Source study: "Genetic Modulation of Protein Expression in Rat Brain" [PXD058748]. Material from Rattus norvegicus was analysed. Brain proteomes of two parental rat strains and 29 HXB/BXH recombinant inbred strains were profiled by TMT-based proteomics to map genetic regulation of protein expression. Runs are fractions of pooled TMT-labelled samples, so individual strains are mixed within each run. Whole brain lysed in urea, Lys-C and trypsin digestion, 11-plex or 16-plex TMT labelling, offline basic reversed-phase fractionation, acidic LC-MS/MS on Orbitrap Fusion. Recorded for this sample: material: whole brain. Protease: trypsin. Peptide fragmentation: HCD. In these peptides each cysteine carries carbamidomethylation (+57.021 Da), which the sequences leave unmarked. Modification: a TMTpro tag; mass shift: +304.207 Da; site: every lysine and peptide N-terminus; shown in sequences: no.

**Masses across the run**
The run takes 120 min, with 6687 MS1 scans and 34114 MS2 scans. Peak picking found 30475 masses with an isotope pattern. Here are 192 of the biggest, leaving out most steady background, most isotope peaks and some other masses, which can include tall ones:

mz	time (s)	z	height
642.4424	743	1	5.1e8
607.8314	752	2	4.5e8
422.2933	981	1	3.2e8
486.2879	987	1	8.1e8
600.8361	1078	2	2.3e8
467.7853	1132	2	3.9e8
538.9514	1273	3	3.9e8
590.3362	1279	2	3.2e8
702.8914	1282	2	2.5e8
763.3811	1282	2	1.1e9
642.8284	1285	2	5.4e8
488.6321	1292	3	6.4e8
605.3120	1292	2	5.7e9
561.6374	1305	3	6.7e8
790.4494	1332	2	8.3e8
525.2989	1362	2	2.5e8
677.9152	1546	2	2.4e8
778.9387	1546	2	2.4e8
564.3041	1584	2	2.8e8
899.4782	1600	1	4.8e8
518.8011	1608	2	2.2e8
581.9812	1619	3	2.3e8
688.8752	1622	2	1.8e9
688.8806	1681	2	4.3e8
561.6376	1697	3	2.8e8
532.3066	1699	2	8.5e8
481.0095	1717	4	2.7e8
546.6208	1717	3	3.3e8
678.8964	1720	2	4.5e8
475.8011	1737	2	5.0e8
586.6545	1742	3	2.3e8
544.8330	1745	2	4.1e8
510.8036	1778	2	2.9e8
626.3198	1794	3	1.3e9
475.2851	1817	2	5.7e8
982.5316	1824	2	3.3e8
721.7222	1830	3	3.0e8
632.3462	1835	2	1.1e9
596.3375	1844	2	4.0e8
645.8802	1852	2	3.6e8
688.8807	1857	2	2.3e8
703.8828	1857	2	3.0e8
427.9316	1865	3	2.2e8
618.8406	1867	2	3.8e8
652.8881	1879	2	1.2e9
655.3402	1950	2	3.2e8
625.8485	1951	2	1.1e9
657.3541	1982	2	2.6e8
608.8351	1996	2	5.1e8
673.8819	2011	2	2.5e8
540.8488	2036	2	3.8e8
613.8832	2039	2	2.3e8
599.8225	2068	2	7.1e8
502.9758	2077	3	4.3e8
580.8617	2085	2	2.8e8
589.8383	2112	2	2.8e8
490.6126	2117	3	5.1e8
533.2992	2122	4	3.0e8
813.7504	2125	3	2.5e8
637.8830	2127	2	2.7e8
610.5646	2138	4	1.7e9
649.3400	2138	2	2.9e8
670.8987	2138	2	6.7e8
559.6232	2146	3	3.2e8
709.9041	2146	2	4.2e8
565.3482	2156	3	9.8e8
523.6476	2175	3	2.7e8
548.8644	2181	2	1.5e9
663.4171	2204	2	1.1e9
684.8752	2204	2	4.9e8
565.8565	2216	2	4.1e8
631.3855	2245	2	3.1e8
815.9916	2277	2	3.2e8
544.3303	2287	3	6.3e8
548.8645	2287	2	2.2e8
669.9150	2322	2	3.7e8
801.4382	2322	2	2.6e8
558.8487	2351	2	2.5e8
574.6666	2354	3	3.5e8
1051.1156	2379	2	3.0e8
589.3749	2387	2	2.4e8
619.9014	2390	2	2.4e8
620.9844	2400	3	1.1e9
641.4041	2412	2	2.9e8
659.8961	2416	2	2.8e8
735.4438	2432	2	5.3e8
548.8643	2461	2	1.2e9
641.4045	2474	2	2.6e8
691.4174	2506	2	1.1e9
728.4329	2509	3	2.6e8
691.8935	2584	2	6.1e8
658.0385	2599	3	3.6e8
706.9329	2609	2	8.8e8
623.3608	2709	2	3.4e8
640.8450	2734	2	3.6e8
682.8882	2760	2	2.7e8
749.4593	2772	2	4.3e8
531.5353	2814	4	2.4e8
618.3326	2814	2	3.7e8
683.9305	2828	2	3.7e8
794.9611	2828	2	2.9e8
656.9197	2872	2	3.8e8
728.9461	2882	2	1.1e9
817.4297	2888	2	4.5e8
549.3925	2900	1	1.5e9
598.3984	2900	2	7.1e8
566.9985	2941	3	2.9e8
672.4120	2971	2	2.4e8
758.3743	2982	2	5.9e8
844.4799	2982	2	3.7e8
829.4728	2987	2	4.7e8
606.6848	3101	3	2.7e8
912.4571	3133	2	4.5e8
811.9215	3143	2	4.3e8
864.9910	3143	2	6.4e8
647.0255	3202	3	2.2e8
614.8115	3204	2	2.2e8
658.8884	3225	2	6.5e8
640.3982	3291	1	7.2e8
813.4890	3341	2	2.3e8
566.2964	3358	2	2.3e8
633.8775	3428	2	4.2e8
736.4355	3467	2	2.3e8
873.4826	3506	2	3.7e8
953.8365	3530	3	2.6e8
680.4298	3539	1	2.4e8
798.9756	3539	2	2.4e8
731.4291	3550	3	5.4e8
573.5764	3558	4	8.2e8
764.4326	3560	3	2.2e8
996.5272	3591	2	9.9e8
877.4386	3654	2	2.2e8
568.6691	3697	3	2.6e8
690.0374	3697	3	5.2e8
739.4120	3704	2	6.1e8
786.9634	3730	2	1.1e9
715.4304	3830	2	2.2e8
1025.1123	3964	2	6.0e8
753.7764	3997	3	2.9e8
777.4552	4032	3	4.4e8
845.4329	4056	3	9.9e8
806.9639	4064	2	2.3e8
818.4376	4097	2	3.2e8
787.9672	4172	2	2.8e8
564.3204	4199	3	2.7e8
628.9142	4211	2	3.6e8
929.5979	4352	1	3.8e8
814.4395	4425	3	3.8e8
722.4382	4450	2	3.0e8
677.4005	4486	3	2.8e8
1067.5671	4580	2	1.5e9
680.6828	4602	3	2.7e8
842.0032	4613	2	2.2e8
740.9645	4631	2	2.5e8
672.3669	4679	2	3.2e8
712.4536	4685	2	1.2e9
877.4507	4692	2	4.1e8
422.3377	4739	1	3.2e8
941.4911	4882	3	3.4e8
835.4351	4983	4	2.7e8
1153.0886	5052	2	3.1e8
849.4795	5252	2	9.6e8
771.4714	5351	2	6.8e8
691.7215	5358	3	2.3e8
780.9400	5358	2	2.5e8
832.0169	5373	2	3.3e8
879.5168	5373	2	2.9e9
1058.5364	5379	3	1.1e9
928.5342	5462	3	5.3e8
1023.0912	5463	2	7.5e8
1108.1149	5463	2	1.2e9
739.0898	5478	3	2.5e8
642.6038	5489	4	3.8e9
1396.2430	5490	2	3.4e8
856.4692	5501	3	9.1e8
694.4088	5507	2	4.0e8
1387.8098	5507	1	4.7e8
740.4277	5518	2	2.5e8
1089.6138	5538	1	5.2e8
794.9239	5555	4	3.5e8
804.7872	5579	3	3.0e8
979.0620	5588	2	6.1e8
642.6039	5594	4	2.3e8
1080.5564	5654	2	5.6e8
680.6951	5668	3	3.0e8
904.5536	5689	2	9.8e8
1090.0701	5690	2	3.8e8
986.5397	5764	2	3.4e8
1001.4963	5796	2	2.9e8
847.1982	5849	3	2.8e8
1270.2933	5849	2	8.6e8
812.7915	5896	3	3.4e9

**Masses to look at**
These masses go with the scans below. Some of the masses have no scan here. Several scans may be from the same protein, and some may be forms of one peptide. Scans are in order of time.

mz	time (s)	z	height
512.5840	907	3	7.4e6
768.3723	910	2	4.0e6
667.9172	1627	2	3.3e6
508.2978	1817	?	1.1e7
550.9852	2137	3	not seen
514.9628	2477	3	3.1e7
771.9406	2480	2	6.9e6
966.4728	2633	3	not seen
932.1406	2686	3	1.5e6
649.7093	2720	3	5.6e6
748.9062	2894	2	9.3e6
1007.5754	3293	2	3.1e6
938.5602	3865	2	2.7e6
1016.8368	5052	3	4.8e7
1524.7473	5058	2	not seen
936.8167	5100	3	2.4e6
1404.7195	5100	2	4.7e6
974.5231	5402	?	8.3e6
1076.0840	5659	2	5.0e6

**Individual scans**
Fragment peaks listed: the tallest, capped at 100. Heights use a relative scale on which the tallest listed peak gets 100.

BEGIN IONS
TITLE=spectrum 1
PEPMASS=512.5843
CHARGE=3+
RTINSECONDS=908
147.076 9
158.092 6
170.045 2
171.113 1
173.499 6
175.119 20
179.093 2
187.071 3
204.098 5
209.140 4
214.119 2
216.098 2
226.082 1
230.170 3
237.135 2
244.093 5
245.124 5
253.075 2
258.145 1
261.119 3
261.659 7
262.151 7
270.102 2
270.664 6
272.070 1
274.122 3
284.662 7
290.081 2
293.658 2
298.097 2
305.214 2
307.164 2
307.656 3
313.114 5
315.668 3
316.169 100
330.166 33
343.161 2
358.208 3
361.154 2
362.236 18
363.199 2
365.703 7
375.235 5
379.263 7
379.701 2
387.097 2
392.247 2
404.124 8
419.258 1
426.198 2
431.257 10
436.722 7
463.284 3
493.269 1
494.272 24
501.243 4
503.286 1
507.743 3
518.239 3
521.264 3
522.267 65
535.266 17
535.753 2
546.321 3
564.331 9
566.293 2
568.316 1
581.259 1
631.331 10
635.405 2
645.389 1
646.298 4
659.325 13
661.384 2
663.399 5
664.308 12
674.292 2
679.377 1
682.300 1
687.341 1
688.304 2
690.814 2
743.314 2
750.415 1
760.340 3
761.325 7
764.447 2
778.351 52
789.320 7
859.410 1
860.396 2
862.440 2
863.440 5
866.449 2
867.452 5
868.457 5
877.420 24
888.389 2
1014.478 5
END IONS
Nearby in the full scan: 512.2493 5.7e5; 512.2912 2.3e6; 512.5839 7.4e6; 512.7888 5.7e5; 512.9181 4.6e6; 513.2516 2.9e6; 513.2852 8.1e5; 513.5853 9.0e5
Sequence: GCHVNECLSR
Est. probability: 99%
Protein: Prolow-density lipoprotein receptor-related protein 1 (Lrp1, G3V928)
Peak labels: 175.119 y1 +R; 262.151 y2 +S; 375.235 y3 +L; 535.266 y4 +C; 664.308 y5 +E; 778.351 y6 +N; 877.420 y7 +V; 1014.478 y8 +H; 507.743 y8++; 362.236 b1 +G; 522.267 b2 +C; 659.325 b3 +H; 330.166 b3++; 379.701 b4++ +V; 436.722 b5++ +N; 501.243 b6++ +E; 581.259 b7++ +C; 158.092 y1-NH3; 245.124 y2-NH3; 358.208 y3-NH3; 518.239 y4-NH3; 646.298 y5-H2O; 760.340 y6-H2O; 761.325 y6-NH3; 859.410 y7-H2O; 860.396 y7-NH3; 494.272 a2; 631.331 a3; 209.140 int(HV-CO); 214.119 int(VN); 216.098 int(NE-CO); 226.082 int(NE-H2O); 237.135 int(HV); 244.093 int(NE); 270.102 int(CH-CO); 272.070 int(EC-H2O); 274.122 int(CL); 290.081 int(EC); 298.097 int(CH); 343.161 int(VNE); 361.154 int(CLS); 404.124 int(NEC); 305.214 tag ion

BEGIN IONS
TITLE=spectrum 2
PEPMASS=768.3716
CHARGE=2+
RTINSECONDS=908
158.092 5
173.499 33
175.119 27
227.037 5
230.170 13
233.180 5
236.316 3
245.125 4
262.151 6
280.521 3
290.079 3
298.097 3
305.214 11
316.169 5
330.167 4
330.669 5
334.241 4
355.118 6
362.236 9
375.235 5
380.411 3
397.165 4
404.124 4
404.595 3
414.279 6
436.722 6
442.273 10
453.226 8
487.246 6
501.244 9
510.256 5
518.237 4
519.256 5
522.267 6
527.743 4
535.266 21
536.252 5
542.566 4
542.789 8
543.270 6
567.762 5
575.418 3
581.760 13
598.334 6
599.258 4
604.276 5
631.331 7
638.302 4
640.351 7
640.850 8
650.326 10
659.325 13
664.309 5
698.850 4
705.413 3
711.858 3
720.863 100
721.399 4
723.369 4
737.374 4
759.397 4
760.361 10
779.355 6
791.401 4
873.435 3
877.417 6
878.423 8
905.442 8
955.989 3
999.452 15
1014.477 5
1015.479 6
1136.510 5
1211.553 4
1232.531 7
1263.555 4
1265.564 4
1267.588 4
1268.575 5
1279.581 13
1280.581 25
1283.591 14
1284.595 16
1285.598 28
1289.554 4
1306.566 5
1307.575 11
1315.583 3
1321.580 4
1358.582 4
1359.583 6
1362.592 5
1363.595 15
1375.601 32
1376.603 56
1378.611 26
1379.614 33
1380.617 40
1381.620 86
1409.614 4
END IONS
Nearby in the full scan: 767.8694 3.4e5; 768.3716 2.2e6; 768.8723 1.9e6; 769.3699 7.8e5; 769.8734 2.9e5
Same neutral mass as scan 1, in a different charge state and at about the same time. Shared peaks include that scan's b6++, y1, y2, y3, y4, y5, y7 and y8.
Sequence: GCHVNECLSR
Est. probability: 90%
Protein: Prolow-density lipoprotein receptor-related protein 1 (Lrp1, G3V928)
Peak labels: 175.119 y1 +R; 262.151 y2 +S; 375.235 y3 +L; 535.266 y4 +C; 664.309 y5 +E; 877.417 y7 +VN; 1014.477 y8 +H; 362.236 b1 +G; 522.267 b2 +C; 659.325 b3 +H; 436.722 b5++ +VN; 501.244 b6++ +E; 158.092 y1-NH3; 245.125 y2-NH3; 518.237 y4-NH3; 334.241 a1; 631.331 a3; 305.214 tag ion; 1015.479 y8 iso1

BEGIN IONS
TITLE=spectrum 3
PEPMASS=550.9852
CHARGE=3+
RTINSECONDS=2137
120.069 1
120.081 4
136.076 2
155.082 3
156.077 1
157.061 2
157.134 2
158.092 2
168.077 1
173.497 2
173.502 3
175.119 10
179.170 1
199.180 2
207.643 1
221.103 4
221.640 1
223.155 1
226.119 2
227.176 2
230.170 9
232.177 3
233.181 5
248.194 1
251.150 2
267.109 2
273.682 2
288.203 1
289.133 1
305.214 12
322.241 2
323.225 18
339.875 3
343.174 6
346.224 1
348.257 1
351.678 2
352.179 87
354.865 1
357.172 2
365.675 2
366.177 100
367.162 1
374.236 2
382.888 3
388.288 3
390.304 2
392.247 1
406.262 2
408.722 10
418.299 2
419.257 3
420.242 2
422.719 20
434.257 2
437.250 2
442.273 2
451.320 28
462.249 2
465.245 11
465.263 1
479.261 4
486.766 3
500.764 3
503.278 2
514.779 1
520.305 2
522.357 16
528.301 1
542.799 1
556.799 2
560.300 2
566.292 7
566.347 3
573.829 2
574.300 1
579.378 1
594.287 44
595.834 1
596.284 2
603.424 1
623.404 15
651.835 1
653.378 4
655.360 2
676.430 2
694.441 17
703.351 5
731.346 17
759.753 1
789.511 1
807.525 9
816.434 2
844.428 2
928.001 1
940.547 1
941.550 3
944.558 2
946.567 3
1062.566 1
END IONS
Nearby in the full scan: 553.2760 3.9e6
Sequence: CEHLLATAK
Est. probability: 99%
Protein: peptidylprolyl isomerase (Fkbp15, A0A8I6A7U0)
Peak labels: 451.320 y1 +K; 522.357 y2 +A; 623.404 y3 +T; 694.441 y4 +A; 807.525 y5 +L; 465.245 b1 +C; 594.287 b2 +E; 731.346 b3 +H; 366.177 b3++; 844.428 b4 +L; 422.719 b4++; 479.261 b5++ +L; 514.779 b6++ +A; 676.430 y4-H2O; 789.511 y5-H2O; 357.172 b3-H2O++; 437.250 a1; 566.292 a2; 703.351 a3; 816.434 a4; 199.180 int(LL-CO); 223.155 int(HL-CO); 227.176 int(LL); 251.150 int(HL); 267.109 int(EH); 305.214 tag ion

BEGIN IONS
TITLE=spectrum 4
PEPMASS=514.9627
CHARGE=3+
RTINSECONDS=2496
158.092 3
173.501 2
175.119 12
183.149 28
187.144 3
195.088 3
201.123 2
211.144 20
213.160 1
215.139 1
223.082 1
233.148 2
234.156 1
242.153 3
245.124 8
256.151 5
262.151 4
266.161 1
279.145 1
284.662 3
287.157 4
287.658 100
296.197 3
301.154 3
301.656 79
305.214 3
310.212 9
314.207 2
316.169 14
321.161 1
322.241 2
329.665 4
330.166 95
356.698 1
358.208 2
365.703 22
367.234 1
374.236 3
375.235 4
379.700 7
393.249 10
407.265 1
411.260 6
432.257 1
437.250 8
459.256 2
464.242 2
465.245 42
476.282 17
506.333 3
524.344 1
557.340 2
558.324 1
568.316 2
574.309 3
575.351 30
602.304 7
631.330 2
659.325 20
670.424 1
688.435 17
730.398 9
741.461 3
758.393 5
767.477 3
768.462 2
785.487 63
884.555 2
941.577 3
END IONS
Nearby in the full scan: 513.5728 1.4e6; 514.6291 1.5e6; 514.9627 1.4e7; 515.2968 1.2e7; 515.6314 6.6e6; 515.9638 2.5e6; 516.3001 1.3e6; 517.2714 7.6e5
Sequence: CHGVPLVTISR
Est. probability: 99%
Protein: Dihydropyrimidinase-related protein 5 (Dpysl5, Q9JHU0) (or a close relative)
Peak labels: 175.119 y1 +R; 262.151 y2 +S; 375.235 y3 +I; 476.282 y4 +T; 575.351 y5 +V; 688.435 y6 +L; 785.487 y7 +P; 393.249 y7++; 884.555 y8 +V; 941.577 y9 +G; 465.245 b1 +C; 602.304 b2 +H; 301.656 b2++; 659.325 b3 +G; 330.166 b3++; 758.393 b4 +V; 379.700 b4++; 158.092 y1-NH3; 245.124 y2-NH3; 358.208 y3-NH3; 459.256 y4-NH3; 557.340 y5-H2O; 558.324 y5-NH3; 670.424 y6-H2O; 767.477 y7-H2O; 768.462 y7-NH3; 321.161 b3-H2O++; 437.250 a1; 574.309 a2; 631.330 a3; 730.398 a4; 183.149 int(PL-CO); 187.144 int(TI-CO); 195.088 int(HG); 201.123 int(VT); 211.144 int(PL); 213.160 int(LV); 215.139 int(TI); 296.197 int(LVT-H2O); 310.212 int(VPL); 314.207 int(LVT); 367.234 int(GVPL); 411.260 int(PLVT); 524.344 int(PLVTI); 305.214 tag ion

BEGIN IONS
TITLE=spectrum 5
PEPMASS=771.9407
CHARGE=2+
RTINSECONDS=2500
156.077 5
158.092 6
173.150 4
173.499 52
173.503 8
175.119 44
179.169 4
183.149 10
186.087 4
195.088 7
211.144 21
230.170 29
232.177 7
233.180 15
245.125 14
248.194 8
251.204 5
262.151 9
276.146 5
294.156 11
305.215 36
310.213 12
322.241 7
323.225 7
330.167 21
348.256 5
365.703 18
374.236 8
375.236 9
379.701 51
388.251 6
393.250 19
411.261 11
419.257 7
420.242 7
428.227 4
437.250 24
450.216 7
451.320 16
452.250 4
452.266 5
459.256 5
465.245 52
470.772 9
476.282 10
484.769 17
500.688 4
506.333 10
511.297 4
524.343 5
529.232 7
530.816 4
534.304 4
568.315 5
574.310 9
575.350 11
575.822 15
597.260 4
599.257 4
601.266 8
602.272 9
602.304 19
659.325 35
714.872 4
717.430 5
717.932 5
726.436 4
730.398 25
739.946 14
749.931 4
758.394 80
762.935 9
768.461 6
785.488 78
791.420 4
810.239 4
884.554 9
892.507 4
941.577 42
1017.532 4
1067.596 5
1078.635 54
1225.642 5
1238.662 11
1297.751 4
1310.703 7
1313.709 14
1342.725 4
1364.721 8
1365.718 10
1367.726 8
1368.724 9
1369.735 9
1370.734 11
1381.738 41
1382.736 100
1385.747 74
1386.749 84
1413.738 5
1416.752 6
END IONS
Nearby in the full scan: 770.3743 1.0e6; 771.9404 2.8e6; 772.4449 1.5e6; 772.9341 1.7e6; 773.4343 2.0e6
Same neutral mass as scan 4, at another charge and at about the same time. Shared peaks include scan 4's y2, y3, y4, y5, y7, y7++, y8 and y9.
Sequence: CHGVPLVTISR
Est. probability: 99%
Protein: Dihydropyrimidinase-related protein 5 (Dpysl5, Q9JHU0) (or a close relative)
Peak labels: 175.119 y1 +R; 262.151 y2 +S; 375.236 y3 +I; 476.282 y4 +T; 575.350 y5 +V; 785.488 y7 +PL; 393.250 y7++; 884.554 y8 +V; 941.577 y9 +G; 1078.635 y10 +H; 465.245 b1 +C; 602.304 b2 +H; 659.325 b3 +G; 758.394 b4 +V; 428.227 b5++ +P; 484.769 b6++ +L; 1067.596 b7 +V; 534.304 b7++; 158.092 y1-NH3; 245.125 y2-NH3; 459.256 y4-NH3; 768.461 y7-NH3; 530.816 y10-H2O++; 575.822 b8-H2O++; 437.250 a1; 574.310 a2; 730.398 a4; 762.935 p-H2O++; 294.156 int(HGV); 310.213 int(VPL); 411.261 int(PLVT); 524.343 int(PLVTI); 305.215 tag ion

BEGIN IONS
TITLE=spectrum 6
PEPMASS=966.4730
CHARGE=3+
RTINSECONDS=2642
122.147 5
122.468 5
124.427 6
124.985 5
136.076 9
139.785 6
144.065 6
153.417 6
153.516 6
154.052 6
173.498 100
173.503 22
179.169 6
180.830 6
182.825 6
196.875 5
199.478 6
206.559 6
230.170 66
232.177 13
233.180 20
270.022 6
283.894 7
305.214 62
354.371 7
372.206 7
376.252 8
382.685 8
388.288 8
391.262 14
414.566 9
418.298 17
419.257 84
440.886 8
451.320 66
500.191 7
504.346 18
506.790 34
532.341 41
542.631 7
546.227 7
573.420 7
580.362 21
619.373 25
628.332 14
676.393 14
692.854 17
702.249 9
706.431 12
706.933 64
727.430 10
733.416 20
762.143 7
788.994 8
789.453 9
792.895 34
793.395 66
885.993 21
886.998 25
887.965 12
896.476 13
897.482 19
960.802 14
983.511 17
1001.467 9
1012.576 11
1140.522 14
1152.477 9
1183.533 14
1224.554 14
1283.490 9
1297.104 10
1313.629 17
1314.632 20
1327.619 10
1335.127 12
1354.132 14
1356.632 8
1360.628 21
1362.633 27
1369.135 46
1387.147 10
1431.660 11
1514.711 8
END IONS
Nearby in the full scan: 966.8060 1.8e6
Sequence: NLSGGYSSQDAEEQDREFEK
Est. probability: 99%
Protein: Tankyrase 1 binding protein 1 (Tnks1bp1, D3ZF26)
Peak labels: 451.320 y1 +K; 580.362 y2 +E; 727.430 y3 +F; 1012.576 y5 +RE; 506.790 y5++; 628.332 y7++ +QD; 692.854 y8++ +E; 792.895 y10++ +AE; 1001.467 y14++; 1183.533 y18++; 419.257 b1 +N; 532.341 b2 +L; 619.373 b3 +S; 676.393 b4 +G; 733.416 b5 +G; 896.476 b6 +Y; 983.511 b7 +S; 1313.629 b10 +SQD; 391.262 a1; 504.346 a2; 960.802 p-NH3+++; 136.076 Y immonium; 305.214 tag ion; 1314.632 b10 iso1

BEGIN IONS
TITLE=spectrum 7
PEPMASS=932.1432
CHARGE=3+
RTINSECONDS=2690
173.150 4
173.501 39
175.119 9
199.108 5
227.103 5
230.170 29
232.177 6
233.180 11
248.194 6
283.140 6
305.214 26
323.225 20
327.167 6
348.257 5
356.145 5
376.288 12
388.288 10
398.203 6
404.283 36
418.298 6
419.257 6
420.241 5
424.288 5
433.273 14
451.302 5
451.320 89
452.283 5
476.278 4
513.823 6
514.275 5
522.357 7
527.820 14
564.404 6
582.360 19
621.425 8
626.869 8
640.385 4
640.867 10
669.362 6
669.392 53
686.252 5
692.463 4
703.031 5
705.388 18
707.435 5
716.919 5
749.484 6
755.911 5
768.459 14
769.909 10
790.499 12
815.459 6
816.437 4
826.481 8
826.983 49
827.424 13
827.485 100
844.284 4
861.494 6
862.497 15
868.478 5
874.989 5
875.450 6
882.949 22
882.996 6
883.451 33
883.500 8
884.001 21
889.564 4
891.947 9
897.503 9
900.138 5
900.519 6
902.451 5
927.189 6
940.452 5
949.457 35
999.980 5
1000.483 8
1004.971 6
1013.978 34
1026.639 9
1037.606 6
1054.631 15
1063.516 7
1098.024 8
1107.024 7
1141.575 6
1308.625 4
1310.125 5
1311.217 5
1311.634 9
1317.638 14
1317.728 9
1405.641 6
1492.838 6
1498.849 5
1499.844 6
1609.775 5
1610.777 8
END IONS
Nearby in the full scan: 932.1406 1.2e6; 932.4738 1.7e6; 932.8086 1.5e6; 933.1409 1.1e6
Sequence: VPRPTAQPEEEDEDEVSMK
Est. probability: 99%
Protein: peptidylprolyl isomerase (Fkbp15, A0A8I6A7U0)
Peak labels: 451.320 y1 +K; 582.360 y2 +M; 669.392 y3 +S; 768.459 y4 +V; 897.503 y5 +E; 1141.575 y7 +ED; 404.283 b1 +V; 1054.631 b7; 527.820 b7++; 640.867 b9++ +PE; 705.388 b10++ +E; 769.909 b11++ +E; 827.424 b12++ +D; 891.947 b13++ +E; 949.457 b14++ +D; 1013.978 b15++ +E; 1063.516 b16++ +V; 1107.024 b17++ +S; 1037.606 b7-NH3; 940.452 b14-H2O++; 1004.971 b15-H2O++; 1098.024 b17-H2O++; 376.288 a1; 1026.639 a7; 356.145 int(PEE); 398.203 int(PTAQ); 305.214 tag ion

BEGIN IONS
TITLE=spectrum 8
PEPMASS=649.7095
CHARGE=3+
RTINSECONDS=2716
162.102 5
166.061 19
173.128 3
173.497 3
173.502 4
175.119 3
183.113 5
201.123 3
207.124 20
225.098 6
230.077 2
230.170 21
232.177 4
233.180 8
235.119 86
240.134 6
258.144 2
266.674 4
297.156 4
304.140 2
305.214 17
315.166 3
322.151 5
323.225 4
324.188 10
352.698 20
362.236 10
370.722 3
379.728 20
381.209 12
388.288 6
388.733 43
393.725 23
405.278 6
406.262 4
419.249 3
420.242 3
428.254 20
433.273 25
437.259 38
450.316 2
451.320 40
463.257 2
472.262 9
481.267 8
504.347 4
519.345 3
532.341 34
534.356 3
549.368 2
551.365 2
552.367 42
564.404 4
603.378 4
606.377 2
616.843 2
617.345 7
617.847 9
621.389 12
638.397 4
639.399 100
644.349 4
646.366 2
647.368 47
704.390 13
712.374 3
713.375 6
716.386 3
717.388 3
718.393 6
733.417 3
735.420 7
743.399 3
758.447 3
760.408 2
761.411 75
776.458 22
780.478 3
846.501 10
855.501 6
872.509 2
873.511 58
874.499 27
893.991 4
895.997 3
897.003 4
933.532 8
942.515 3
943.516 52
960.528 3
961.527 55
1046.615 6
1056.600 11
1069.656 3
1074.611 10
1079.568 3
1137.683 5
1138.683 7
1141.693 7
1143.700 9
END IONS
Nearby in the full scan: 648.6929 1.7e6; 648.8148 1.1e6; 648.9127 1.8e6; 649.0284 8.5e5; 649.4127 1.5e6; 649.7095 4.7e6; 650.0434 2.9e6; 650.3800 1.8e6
Sequence: GAVDGGLSIPHSTK
Est. probability: 99%
Protein: Large ribosomal subunit protein uL18 (Rpl5, P09895)
Peak labels: 451.320 y1 +K; 552.367 y2 +T; 639.399 y3 +S; 776.458 y4 +H; 388.733 y4++; 873.511 y5 +P; 437.259 y5++; 362.236 b1 +G; 433.273 b2 +A; 532.341 b3 +V; 647.368 b4 +D; 704.390 b5 +G; 761.411 b6 +G; 874.499 b7 +L; 961.527 b8 +S; 1074.611 b9 +I; 534.356 y2-H2O; 621.389 y3-H2O; 758.447 y4-H2O; 379.728 y4-H2O++; 855.501 y5-H2O; 428.254 y5-H2O++; 743.399 b6-H2O; 943.516 b8-H2O; 1056.600 b9-H2O; 405.278 a2; 504.347 a3; 733.417 a6; 846.501 a7; 933.532 a8; 1046.615 a9; 173.128 int(LS-CO); 183.113 int(LS-H2O); 201.123 int(LS); 207.124 int(PH-CO); 225.098 int(HS); 230.077 int(DGG); 235.119 int(PH); 240.134 int(GLS-H2O); 258.144 int(GLS); 304.140 int(PHS-H2O); 315.166 int(GGLS); 322.151 int(PHS); 305.214 tag ion

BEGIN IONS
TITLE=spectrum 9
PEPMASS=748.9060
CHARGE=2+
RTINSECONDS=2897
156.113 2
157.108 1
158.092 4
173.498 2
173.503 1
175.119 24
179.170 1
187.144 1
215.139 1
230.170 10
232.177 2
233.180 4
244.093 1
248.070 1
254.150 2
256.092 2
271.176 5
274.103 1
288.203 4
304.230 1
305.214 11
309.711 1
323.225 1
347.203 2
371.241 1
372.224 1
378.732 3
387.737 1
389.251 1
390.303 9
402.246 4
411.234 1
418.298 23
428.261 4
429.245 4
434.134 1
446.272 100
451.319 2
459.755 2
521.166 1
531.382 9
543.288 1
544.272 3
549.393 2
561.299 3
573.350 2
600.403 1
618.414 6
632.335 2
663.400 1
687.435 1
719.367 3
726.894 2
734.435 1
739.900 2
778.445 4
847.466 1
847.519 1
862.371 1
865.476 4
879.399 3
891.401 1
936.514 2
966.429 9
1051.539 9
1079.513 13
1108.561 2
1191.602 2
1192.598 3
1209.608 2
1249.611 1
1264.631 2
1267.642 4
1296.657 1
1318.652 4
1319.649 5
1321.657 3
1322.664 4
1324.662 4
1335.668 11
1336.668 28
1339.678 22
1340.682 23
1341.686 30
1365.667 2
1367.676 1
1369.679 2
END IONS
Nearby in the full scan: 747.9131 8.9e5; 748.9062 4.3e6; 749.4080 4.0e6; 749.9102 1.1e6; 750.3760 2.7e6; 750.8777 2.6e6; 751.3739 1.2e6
Sequence: LLSCSADGTLR
Est. probability: 60%
Other contenders: LLSCSADGTIR, 40%
The sequence fits with Ile and with Leu.
Protein: Striatin (Strn, P70483) (or a close relative)
Peak labels for the leading candidate: 175.119 y1 +R; 288.203 y2 +L; 389.251 y3 +T; 446.272 y4 +G; 561.299 y5 +D; 632.335 y6 +A; 719.367 y7 +S; 879.399 y8 +C; 966.429 y9 +S; 1079.513 y10 +L; 418.298 b1 +L; 531.382 b2 +L; 618.414 b3 +S; 778.445 b4 +C; 865.476 b5 +S; 936.514 b6 +A; 1051.539 b7 +D; 1108.561 b8 +G; 1209.608 b9 +T; 157.108 y1-H2O; 158.092 y1-NH3; 271.176 y2-NH3; 371.241 y3-H2O; 372.224 y3-NH3; 428.261 y4-H2O; 429.245 y4-NH3; 543.288 y5-H2O; 544.272 y5-NH3; 862.371 y8-NH3; 600.403 b3-H2O; 847.466 b5-H2O; 1191.602 b9-H2O; 390.303 a1; 739.900 p-H2O++; 187.144 int(TL-CO); 215.139 int(TL); 244.093 int(ADG); 248.070 int(SC); 256.092 int(SAD-H2O); 274.103 int(SAD); 434.134 int(CSAD); 305.214 tag ion

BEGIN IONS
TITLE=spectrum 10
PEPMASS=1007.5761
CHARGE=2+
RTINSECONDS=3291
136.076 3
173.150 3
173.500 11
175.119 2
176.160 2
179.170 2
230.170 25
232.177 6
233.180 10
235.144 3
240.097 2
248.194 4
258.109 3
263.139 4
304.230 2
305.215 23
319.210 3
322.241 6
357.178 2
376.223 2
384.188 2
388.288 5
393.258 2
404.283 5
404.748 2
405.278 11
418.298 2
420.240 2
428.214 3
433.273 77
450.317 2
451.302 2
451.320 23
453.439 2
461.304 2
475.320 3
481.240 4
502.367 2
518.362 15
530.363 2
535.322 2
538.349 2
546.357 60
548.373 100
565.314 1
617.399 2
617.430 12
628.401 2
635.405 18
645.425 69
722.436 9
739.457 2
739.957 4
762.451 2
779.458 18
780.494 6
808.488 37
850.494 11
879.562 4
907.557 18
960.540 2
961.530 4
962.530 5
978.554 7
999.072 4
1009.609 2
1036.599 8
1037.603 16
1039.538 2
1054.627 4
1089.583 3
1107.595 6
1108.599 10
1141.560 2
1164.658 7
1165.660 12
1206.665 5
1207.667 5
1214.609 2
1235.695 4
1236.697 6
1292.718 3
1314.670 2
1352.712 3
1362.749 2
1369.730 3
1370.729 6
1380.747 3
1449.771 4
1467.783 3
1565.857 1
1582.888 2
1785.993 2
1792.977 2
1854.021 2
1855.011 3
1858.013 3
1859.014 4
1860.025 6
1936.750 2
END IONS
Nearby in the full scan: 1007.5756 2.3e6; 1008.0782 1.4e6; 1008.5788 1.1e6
Sequence: QLVYVEQAGSSPK
Est. probability: 99%
Protein: Rho GTPase-activating protein 39 (Arhgap39, A6HSD4)
Peak labels: 451.320 y1 +K; 548.373 y2 +P; 635.405 y3 +S; 722.436 y4 +S; 779.458 y5 +G; 850.494 y6 +A; 978.554 y7 +Q; 1107.595 y8 +E; 1206.665 y9 +V; 1369.730 y10 +Y; 433.273 b1 +Q; 546.357 b2 +L; 645.425 b3 +V; 808.488 b4 +Y; 907.557 b5 +V; 1036.599 b6 +E; 1164.658 b7 +Q; 1235.695 b8 +A; 1292.718 b9 +G; 530.363 y2-H2O; 617.399 y3-H2O; 960.540 y7-H2O; 961.530 y7-NH3; 1089.583 y8-H2O; 1352.712 y10-NH3; 628.401 b3-NH3; 405.278 a1; 518.362 a2; 617.430 a3; 780.494 a4; 879.562 a5; 999.072 p-NH3++; 235.144 int(VY-CO); 240.097 int(EQ-H2O); 258.109 int(EQ); 263.139 int(VY); 357.178 int(VEQ); 376.223 int(LVY); 428.214 int(VEQA); 136.076 Y immonium; 305.215 tag ion; 962.530 y7-NH3 iso1; 1207.667 y9 iso1; 1236.697 b8 iso1

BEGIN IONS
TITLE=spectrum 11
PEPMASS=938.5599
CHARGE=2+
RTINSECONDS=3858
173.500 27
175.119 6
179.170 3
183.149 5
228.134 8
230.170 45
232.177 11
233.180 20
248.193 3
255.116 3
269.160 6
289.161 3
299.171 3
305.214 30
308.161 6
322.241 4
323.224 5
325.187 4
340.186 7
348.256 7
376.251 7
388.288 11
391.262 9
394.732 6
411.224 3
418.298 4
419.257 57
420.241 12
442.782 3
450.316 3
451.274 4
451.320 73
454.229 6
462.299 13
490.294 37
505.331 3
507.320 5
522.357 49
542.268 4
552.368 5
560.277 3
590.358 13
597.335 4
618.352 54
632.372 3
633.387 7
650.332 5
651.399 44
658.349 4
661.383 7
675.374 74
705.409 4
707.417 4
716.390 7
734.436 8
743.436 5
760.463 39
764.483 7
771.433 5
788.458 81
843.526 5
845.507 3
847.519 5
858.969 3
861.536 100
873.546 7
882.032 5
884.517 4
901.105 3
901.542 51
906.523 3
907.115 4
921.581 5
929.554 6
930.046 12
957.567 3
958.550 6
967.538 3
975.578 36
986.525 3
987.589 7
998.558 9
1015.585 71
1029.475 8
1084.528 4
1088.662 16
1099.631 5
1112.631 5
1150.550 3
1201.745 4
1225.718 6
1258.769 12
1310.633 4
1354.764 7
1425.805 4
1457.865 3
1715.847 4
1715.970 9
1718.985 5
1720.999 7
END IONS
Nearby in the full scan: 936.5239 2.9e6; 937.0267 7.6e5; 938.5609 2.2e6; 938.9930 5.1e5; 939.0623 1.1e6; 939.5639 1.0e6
Sequence: NAQGIINPIEAK
Est. probability: 99%
Protein: Tuftelin-interacting protein 11 (Tfip11, Q5U2Y6)
Peak labels: 451.320 y1 +K; 522.357 y2 +A; 651.399 y3 +E; 764.483 y4 +I; 861.536 y5 +P; 975.578 y6 +N; 1088.662 y7 +I; 1201.745 y8 +I; 1258.769 y9 +G; 1457.865 y11 +AQ; 419.257 b1 +N; 490.294 b2 +A; 618.352 b3 +Q; 675.374 b4 +G; 788.458 b5 +I; 901.542 b6 +I; 1015.585 b7 +N; 1112.631 b8 +P; 1225.718 b9 +I; 1354.764 b10 +E; 1425.805 b11 +A; 505.331 y2-NH3; 633.387 y3-H2O; 843.526 y5-H2O; 957.567 y6-H2O; 958.550 y6-NH3; 658.349 b4-NH3; 771.433 b5-NH3; 884.517 b6-NH3; 998.558 b7-NH3; 391.262 a1; 462.299 a2; 590.358 a3; 760.463 a5; 873.546 a6; 987.589 a7; 929.554 p-H2O++; 930.046 p-NH3++; 228.134 int(IN); 299.171 int(QGI); 325.187 int(INP); 340.186 int(PIE); 411.224 int(PIEA); 454.229 int(NPIE); 305.214 tag ion

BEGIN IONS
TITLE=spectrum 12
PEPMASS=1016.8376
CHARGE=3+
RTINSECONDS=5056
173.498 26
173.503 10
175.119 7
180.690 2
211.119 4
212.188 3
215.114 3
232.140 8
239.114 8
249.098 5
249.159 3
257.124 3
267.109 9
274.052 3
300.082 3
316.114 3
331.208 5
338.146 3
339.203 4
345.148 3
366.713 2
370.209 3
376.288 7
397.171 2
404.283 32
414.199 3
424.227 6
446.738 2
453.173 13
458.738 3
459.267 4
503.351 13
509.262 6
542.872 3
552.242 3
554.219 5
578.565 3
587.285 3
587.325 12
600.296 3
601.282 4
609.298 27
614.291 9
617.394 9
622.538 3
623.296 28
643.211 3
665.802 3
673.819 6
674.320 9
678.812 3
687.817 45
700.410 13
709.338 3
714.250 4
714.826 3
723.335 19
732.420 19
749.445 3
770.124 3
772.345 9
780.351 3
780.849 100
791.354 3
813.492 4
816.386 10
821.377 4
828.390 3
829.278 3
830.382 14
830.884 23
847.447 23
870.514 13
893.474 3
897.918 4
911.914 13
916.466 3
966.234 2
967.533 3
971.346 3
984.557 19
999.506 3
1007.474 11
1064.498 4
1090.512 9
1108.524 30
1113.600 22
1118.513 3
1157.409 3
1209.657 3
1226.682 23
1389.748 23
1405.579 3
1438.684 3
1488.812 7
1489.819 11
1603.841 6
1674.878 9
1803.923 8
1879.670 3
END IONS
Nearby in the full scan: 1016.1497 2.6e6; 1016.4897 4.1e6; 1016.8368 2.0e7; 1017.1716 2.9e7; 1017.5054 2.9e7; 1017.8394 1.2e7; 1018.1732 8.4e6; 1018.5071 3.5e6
Sequence: VVNDDCTHEADVYIENGIIQQVGR
Est. probability: 99%
Protein: Dihydropyrimidinase-related protein 5 (Dpysl5, Q9JHU0)
Peak labels: 175.119 y1 +R; 232.140 y2 +G; 331.208 y3 +V; 459.267 y4 +Q; 587.325 y5 +Q; 700.410 y6 +I; 813.492 y7 +I; 870.514 y8 +G; 984.557 y9 +N; 1113.600 y10 +E; 1226.682 y11 +I; 1389.748 y12 +Y; 1488.812 y13 +V; 1603.841 y14 +D; 1674.878 y15 +A; 1803.923 y16 +E; 404.283 b1 +V; 503.351 b2 +V; 617.394 b3 +N; 732.420 b4 +D; 847.447 b5 +D; 1007.474 b6 +C; 1108.524 b7 +T; 623.296 b8++ +H; 687.817 b9++ +E; 723.335 b10++ +A; 780.849 b11++ +D; 830.382 b12++ +V; 911.914 b13++ +Y; 1118.513 b17++; 215.114 y2-NH3; 967.533 y9-NH3; 1209.657 y11-NH3; 1090.512 b7-H2O; 614.291 b8-H2O++; 678.812 b9-H2O++; 714.826 b10-NH3++; 821.377 b12-H2O++; 376.288 a1; 211.119 int(TH-CO); 239.114 int(TH); 249.098 int(HE-H2O); 257.124 int(QQ); 267.109 int(HE); 316.114 int(EAD); 338.146 int(HEA); 370.209 int(IQQ); 414.199 int(IENG); 453.173 int(HEAD); 830.884 b12++ iso1; 1489.819 y13 iso1

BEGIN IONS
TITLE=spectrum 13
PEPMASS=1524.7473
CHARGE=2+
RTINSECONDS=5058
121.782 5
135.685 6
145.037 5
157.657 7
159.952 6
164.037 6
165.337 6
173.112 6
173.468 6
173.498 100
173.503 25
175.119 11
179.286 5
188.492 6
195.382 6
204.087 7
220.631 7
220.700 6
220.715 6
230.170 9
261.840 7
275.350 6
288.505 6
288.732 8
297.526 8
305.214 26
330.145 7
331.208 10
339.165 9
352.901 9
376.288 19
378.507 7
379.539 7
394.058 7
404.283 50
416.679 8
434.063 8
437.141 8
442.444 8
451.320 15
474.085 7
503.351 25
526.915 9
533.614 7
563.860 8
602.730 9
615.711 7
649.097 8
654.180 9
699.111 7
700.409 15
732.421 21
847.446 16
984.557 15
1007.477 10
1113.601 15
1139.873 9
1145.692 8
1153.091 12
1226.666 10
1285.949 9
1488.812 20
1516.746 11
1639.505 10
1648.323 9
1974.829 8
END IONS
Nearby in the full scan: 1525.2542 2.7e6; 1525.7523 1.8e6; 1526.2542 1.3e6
The same neutral mass as scan 12, in a different charge state and at about the same time. Shared peaks include that scan's b5, b6, y1, y3, y6, y9, y10 and y13.
Sequence: VVNDDCTHEADVYIENGIIQQVGR
Est. probability: 99%
Protein: Dihydropyrimidinase-related protein 5 (Dpysl5, Q9JHU0)
Peak labels: 175.119 y1 +R; 331.208 y3 +VG; 700.409 y6 +IQQ; 984.557 y9 +NGI; 1113.601 y10 +E; 1488.812 y13 +VYI; 404.283 b1 +V; 503.351 b2 +V; 732.421 b4 +ND; 847.446 b5 +D; 1007.477 b6 +C; 376.288 a1; 305.214 tag ion

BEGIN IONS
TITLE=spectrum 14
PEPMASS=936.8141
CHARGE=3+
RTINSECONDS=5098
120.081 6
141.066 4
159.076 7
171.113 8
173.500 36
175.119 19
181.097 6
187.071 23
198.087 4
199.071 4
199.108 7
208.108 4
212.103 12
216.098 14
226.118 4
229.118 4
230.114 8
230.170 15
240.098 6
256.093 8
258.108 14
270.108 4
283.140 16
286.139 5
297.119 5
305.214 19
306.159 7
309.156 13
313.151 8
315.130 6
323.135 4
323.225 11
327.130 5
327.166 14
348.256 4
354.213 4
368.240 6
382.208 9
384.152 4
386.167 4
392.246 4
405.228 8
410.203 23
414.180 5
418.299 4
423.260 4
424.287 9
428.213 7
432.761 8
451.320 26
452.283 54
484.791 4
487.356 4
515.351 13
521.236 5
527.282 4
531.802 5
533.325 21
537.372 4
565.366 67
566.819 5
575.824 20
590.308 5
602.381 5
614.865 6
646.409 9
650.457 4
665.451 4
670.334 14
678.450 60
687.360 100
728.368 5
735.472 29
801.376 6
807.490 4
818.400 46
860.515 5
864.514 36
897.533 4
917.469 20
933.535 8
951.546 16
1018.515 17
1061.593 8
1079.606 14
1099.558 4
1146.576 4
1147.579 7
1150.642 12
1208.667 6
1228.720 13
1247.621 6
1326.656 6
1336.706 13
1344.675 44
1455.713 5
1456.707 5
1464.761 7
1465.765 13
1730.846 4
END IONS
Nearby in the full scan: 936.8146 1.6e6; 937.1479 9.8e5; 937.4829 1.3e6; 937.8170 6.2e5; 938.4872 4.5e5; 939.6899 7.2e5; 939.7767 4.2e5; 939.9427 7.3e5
Sequence: FIIGESQAGEQPTQTVMPGQVMR
Est. probability: 99%
Protein: Gephyrin (Gphn, Q03555)
Peak labels: 175.119 y1 +R; 306.159 y2 +M; 405.228 y3 +V; 590.308 y5 +GQ; 687.360 y6 +P; 818.400 y7 +M; 917.469 y8 +V; 1018.515 y9 +T; 1146.576 y10 +Q; 1247.621 y11 +T; 1344.675 y12 +P; 452.283 b1 +F; 565.366 b2 +I; 678.450 b3 +I; 735.472 b4 +G; 864.514 b5 +E; 951.546 b6 +S; 1079.606 b7 +Q; 1150.642 b8 +A; 1336.706 b10 +GE; 1464.761 b11 +Q; 670.334 y6-NH3; 801.376 y7-NH3; 1326.656 y12-H2O; 1455.713 y13-NH3; 933.535 b6-H2O; 1061.593 b7-H2O; 424.287 a1; 537.372 a2; 650.457 a3; 159.076 int(GE-CO); 171.113 int(IG); 181.097 int(PT-H2O); 187.071 int(GE); 198.087 int(SQ-H2O); 199.108 int(PT); 212.103 int(TQ-H2O); 216.098 int(SQ); 226.118 int(QP); 230.114 int(TQ); 240.098 int(EQ-H2O); 258.108 int(EQ); 283.140 int(PGQ); 297.119 int(GEQ-H2O); 309.156 int(QPT-H2O); 315.130 int(GEQ); 327.166 int(QPT); 382.208 int(PGQV); 386.167 int(QAGE); 414.180 int(MPGQ); 428.213 int(PTQT); 527.282 int(PTQTV); 120.081 F immonium; 305.214 tag ion; 1456.707 y13-NH3 iso1

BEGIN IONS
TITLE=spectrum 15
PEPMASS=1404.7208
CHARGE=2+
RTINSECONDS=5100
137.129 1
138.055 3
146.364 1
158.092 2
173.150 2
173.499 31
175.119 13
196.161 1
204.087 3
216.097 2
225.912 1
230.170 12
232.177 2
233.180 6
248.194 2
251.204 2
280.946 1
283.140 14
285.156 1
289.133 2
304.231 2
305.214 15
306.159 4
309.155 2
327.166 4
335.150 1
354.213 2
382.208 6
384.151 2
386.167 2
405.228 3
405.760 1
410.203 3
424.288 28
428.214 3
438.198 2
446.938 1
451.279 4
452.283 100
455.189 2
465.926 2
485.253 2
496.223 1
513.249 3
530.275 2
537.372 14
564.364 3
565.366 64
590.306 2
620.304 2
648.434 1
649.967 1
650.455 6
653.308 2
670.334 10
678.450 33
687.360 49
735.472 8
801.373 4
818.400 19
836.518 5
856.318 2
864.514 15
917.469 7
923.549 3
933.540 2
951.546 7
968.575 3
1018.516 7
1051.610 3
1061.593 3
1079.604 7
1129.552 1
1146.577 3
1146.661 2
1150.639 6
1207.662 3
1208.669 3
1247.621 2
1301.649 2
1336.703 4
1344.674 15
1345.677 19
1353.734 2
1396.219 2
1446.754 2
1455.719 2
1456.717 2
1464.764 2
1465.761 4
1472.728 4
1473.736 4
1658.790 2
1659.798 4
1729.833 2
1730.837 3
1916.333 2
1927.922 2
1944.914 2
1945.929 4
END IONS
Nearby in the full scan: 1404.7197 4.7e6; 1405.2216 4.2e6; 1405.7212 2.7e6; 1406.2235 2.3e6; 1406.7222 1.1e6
Same neutral mass as scan 14, at another charge and at about the same time. The peaks in common include that scan's y5, y6, y7, y8, y9, y10, y11 and y12.
Sequence: FIIGESQAGEQPTQTVMPGQVMR
Est. probability: 99%
Protein: Gephyrin (Gphn, Q03555)
Peak labels: 175.119 y1 +R; 306.159 y2 +M; 405.228 y3 +V; 590.306 y5 +GQ; 687.360 y6 +P; 818.400 y7 +M; 917.469 y8 +V; 1018.516 y9 +T; 1146.577 y10 +Q; 1247.621 y11 +T; 1344.674 y12 +P; 1472.728 y13 +Q; 1658.790 y15 +GE; 1729.833 y16 +A; 1944.914 y18 +SQ; 452.283 b1 +F; 565.366 b2 +I; 678.450 b3 +I; 735.472 b4 +G; 864.514 b5 +E; 951.546 b6 +S; 1079.604 b7 +Q; 1150.639 b8 +A; 1207.662 b9 +G; 1336.703 b10 +E; 1464.764 b11 +Q; 158.092 y1-NH3; 289.133 y2-NH3; 670.334 y6-NH3; 801.373 y7-NH3; 1129.552 y10-NH3; 1455.719 y13-NH3; 933.540 b6-H2O; 1061.593 b7-H2O; 1446.754 b11-H2O; 424.288 a1; 537.372 a2; 650.455 a3; 836.518 a5; 923.549 a6; 1051.610 a7; 216.097 int(SQ); 283.140 int(PGQ); 285.156 int(GQV); 309.155 int(QPT-H2O); 327.166 int(QPT); 382.208 int(PGQV); 386.167 int(QAGE); 428.214 int(PTQT); 513.249 int(PGQVM); 305.214 tag ion; 1208.669 b9 iso1; 1345.677 y12 iso1; 1456.717 y13-NH3 iso1; 1473.736 y13 iso1; 1659.798 y15 iso1; 1730.837 y16 iso1; 1945.929 y18 iso1

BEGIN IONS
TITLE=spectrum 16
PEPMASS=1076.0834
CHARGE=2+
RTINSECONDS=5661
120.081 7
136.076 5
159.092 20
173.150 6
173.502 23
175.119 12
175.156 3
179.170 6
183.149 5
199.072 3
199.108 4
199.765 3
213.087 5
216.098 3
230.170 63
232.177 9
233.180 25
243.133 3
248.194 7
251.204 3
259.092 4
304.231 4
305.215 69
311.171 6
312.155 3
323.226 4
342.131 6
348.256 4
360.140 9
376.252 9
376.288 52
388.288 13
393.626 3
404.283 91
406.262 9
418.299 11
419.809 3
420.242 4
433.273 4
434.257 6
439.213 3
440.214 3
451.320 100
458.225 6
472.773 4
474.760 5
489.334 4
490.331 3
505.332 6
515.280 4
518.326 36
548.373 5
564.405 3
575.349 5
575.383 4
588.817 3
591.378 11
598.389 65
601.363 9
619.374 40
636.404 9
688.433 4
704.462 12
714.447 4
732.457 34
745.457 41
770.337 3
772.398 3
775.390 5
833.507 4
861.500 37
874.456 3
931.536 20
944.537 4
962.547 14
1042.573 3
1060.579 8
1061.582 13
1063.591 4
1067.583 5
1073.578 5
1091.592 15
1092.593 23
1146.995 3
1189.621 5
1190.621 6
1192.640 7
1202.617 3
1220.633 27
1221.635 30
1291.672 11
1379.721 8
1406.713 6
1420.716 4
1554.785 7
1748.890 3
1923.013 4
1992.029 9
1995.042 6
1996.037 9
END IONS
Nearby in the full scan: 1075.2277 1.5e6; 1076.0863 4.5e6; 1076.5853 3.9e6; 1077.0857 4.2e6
Sequence: VNTLETEEWFFK
Est. probability: 99%
Protein: Tyrosine-protein kinase Lyn (Lyn, Q07014)
Peak labels: 451.320 y1 +K; 598.389 y2 +F; 745.457 y3 +F; 931.536 y4 +W; 1060.579 y5 +E; 1189.621 y6 +E; 404.283 b1 +V; 518.326 b2 +N; 619.374 b3 +T; 732.457 b4 +L; 861.500 b5 +E; 962.547 b6 +T; 1091.592 b7 +E; 1220.633 b8 +E; 1406.713 b9 +W; 1042.573 y5-H2O; 601.363 b3-H2O; 714.447 b4-H2O; 944.537 b6-H2O; 1073.578 b7-H2O; 1202.617 b8-H2O; 376.288 a1; 490.331 a2; 591.378 a3; 704.462 a4; 833.507 a5; 1063.591 a7; 1192.640 a8; 216.098 int(NT); 243.133 int(LE); 259.092 int(EE); 342.131 int(ETE-H2O); 360.140 int(ETE); 458.225 int(NTLE); 120.081 F immonium; 159.092 W immonium; 305.215 tag ion; 1190.621 y6 iso1; 1221.635 b8 iso1

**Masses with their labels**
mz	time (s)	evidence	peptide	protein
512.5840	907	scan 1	GCHVNECLSR	Lrp1
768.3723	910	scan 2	GCHVNECLSR	Lrp1
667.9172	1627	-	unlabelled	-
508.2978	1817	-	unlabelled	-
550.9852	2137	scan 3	CEHLLATAK	Fkbp15
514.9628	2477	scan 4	CHGVPLVTISR	Dpysl5 (or a close relative)
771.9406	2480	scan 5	CHGVPLVTISR	Dpysl5 (or a close relative)
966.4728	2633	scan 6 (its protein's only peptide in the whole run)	NLSGGYSSQDAEEQDREFEK	Tnks1bp1 (rests on one peptide)
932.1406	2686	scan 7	VPRPTAQPEEEDEDEVSMK	Fkbp15
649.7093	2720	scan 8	GAVDGGLSIPHSTK	Rpl5
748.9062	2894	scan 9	LLSCSADGTLR (I or L uncertain)	Strn (or a close relative)
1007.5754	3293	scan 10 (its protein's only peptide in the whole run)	QLVYVEQAGSSPK	Arhgap39 (rests on one peptide)
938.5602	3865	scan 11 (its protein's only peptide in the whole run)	NAQGIINPIEAK	Tfip11 (rests on one peptide)
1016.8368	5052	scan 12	VVNDDCTHEADVYIENGIIQQVGR	Dpysl5
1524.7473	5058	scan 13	VVNDDCTHEADVYIENGIIQQVGR	Dpysl5
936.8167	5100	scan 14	FIIGESQAGEQPTQTVMPGQVMR	Gphn
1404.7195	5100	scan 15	FIIGESQAGEQPTQTVMPGQVMR	Gphn
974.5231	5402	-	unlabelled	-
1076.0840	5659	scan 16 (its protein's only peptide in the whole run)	VNTLETEEWFFK	Lyn (rests on one peptide)

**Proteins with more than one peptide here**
- Scans 3 and 7: 2 peptides of peptidylprolyl isomerase (Fkbp15, A0A8I6A7U0). These scans cover residues 809-817 and 1175-1193 of its 1215 residues.
- Scans 4, 5, 12 and 13: 2 peptides of Dihydropyrimidinase-related protein 5 (Dpysl5, Q9JHU0). These scans cover residues 17-40 and 432-442 of its 564 residues. 1 of the peptides could also come from a close relative.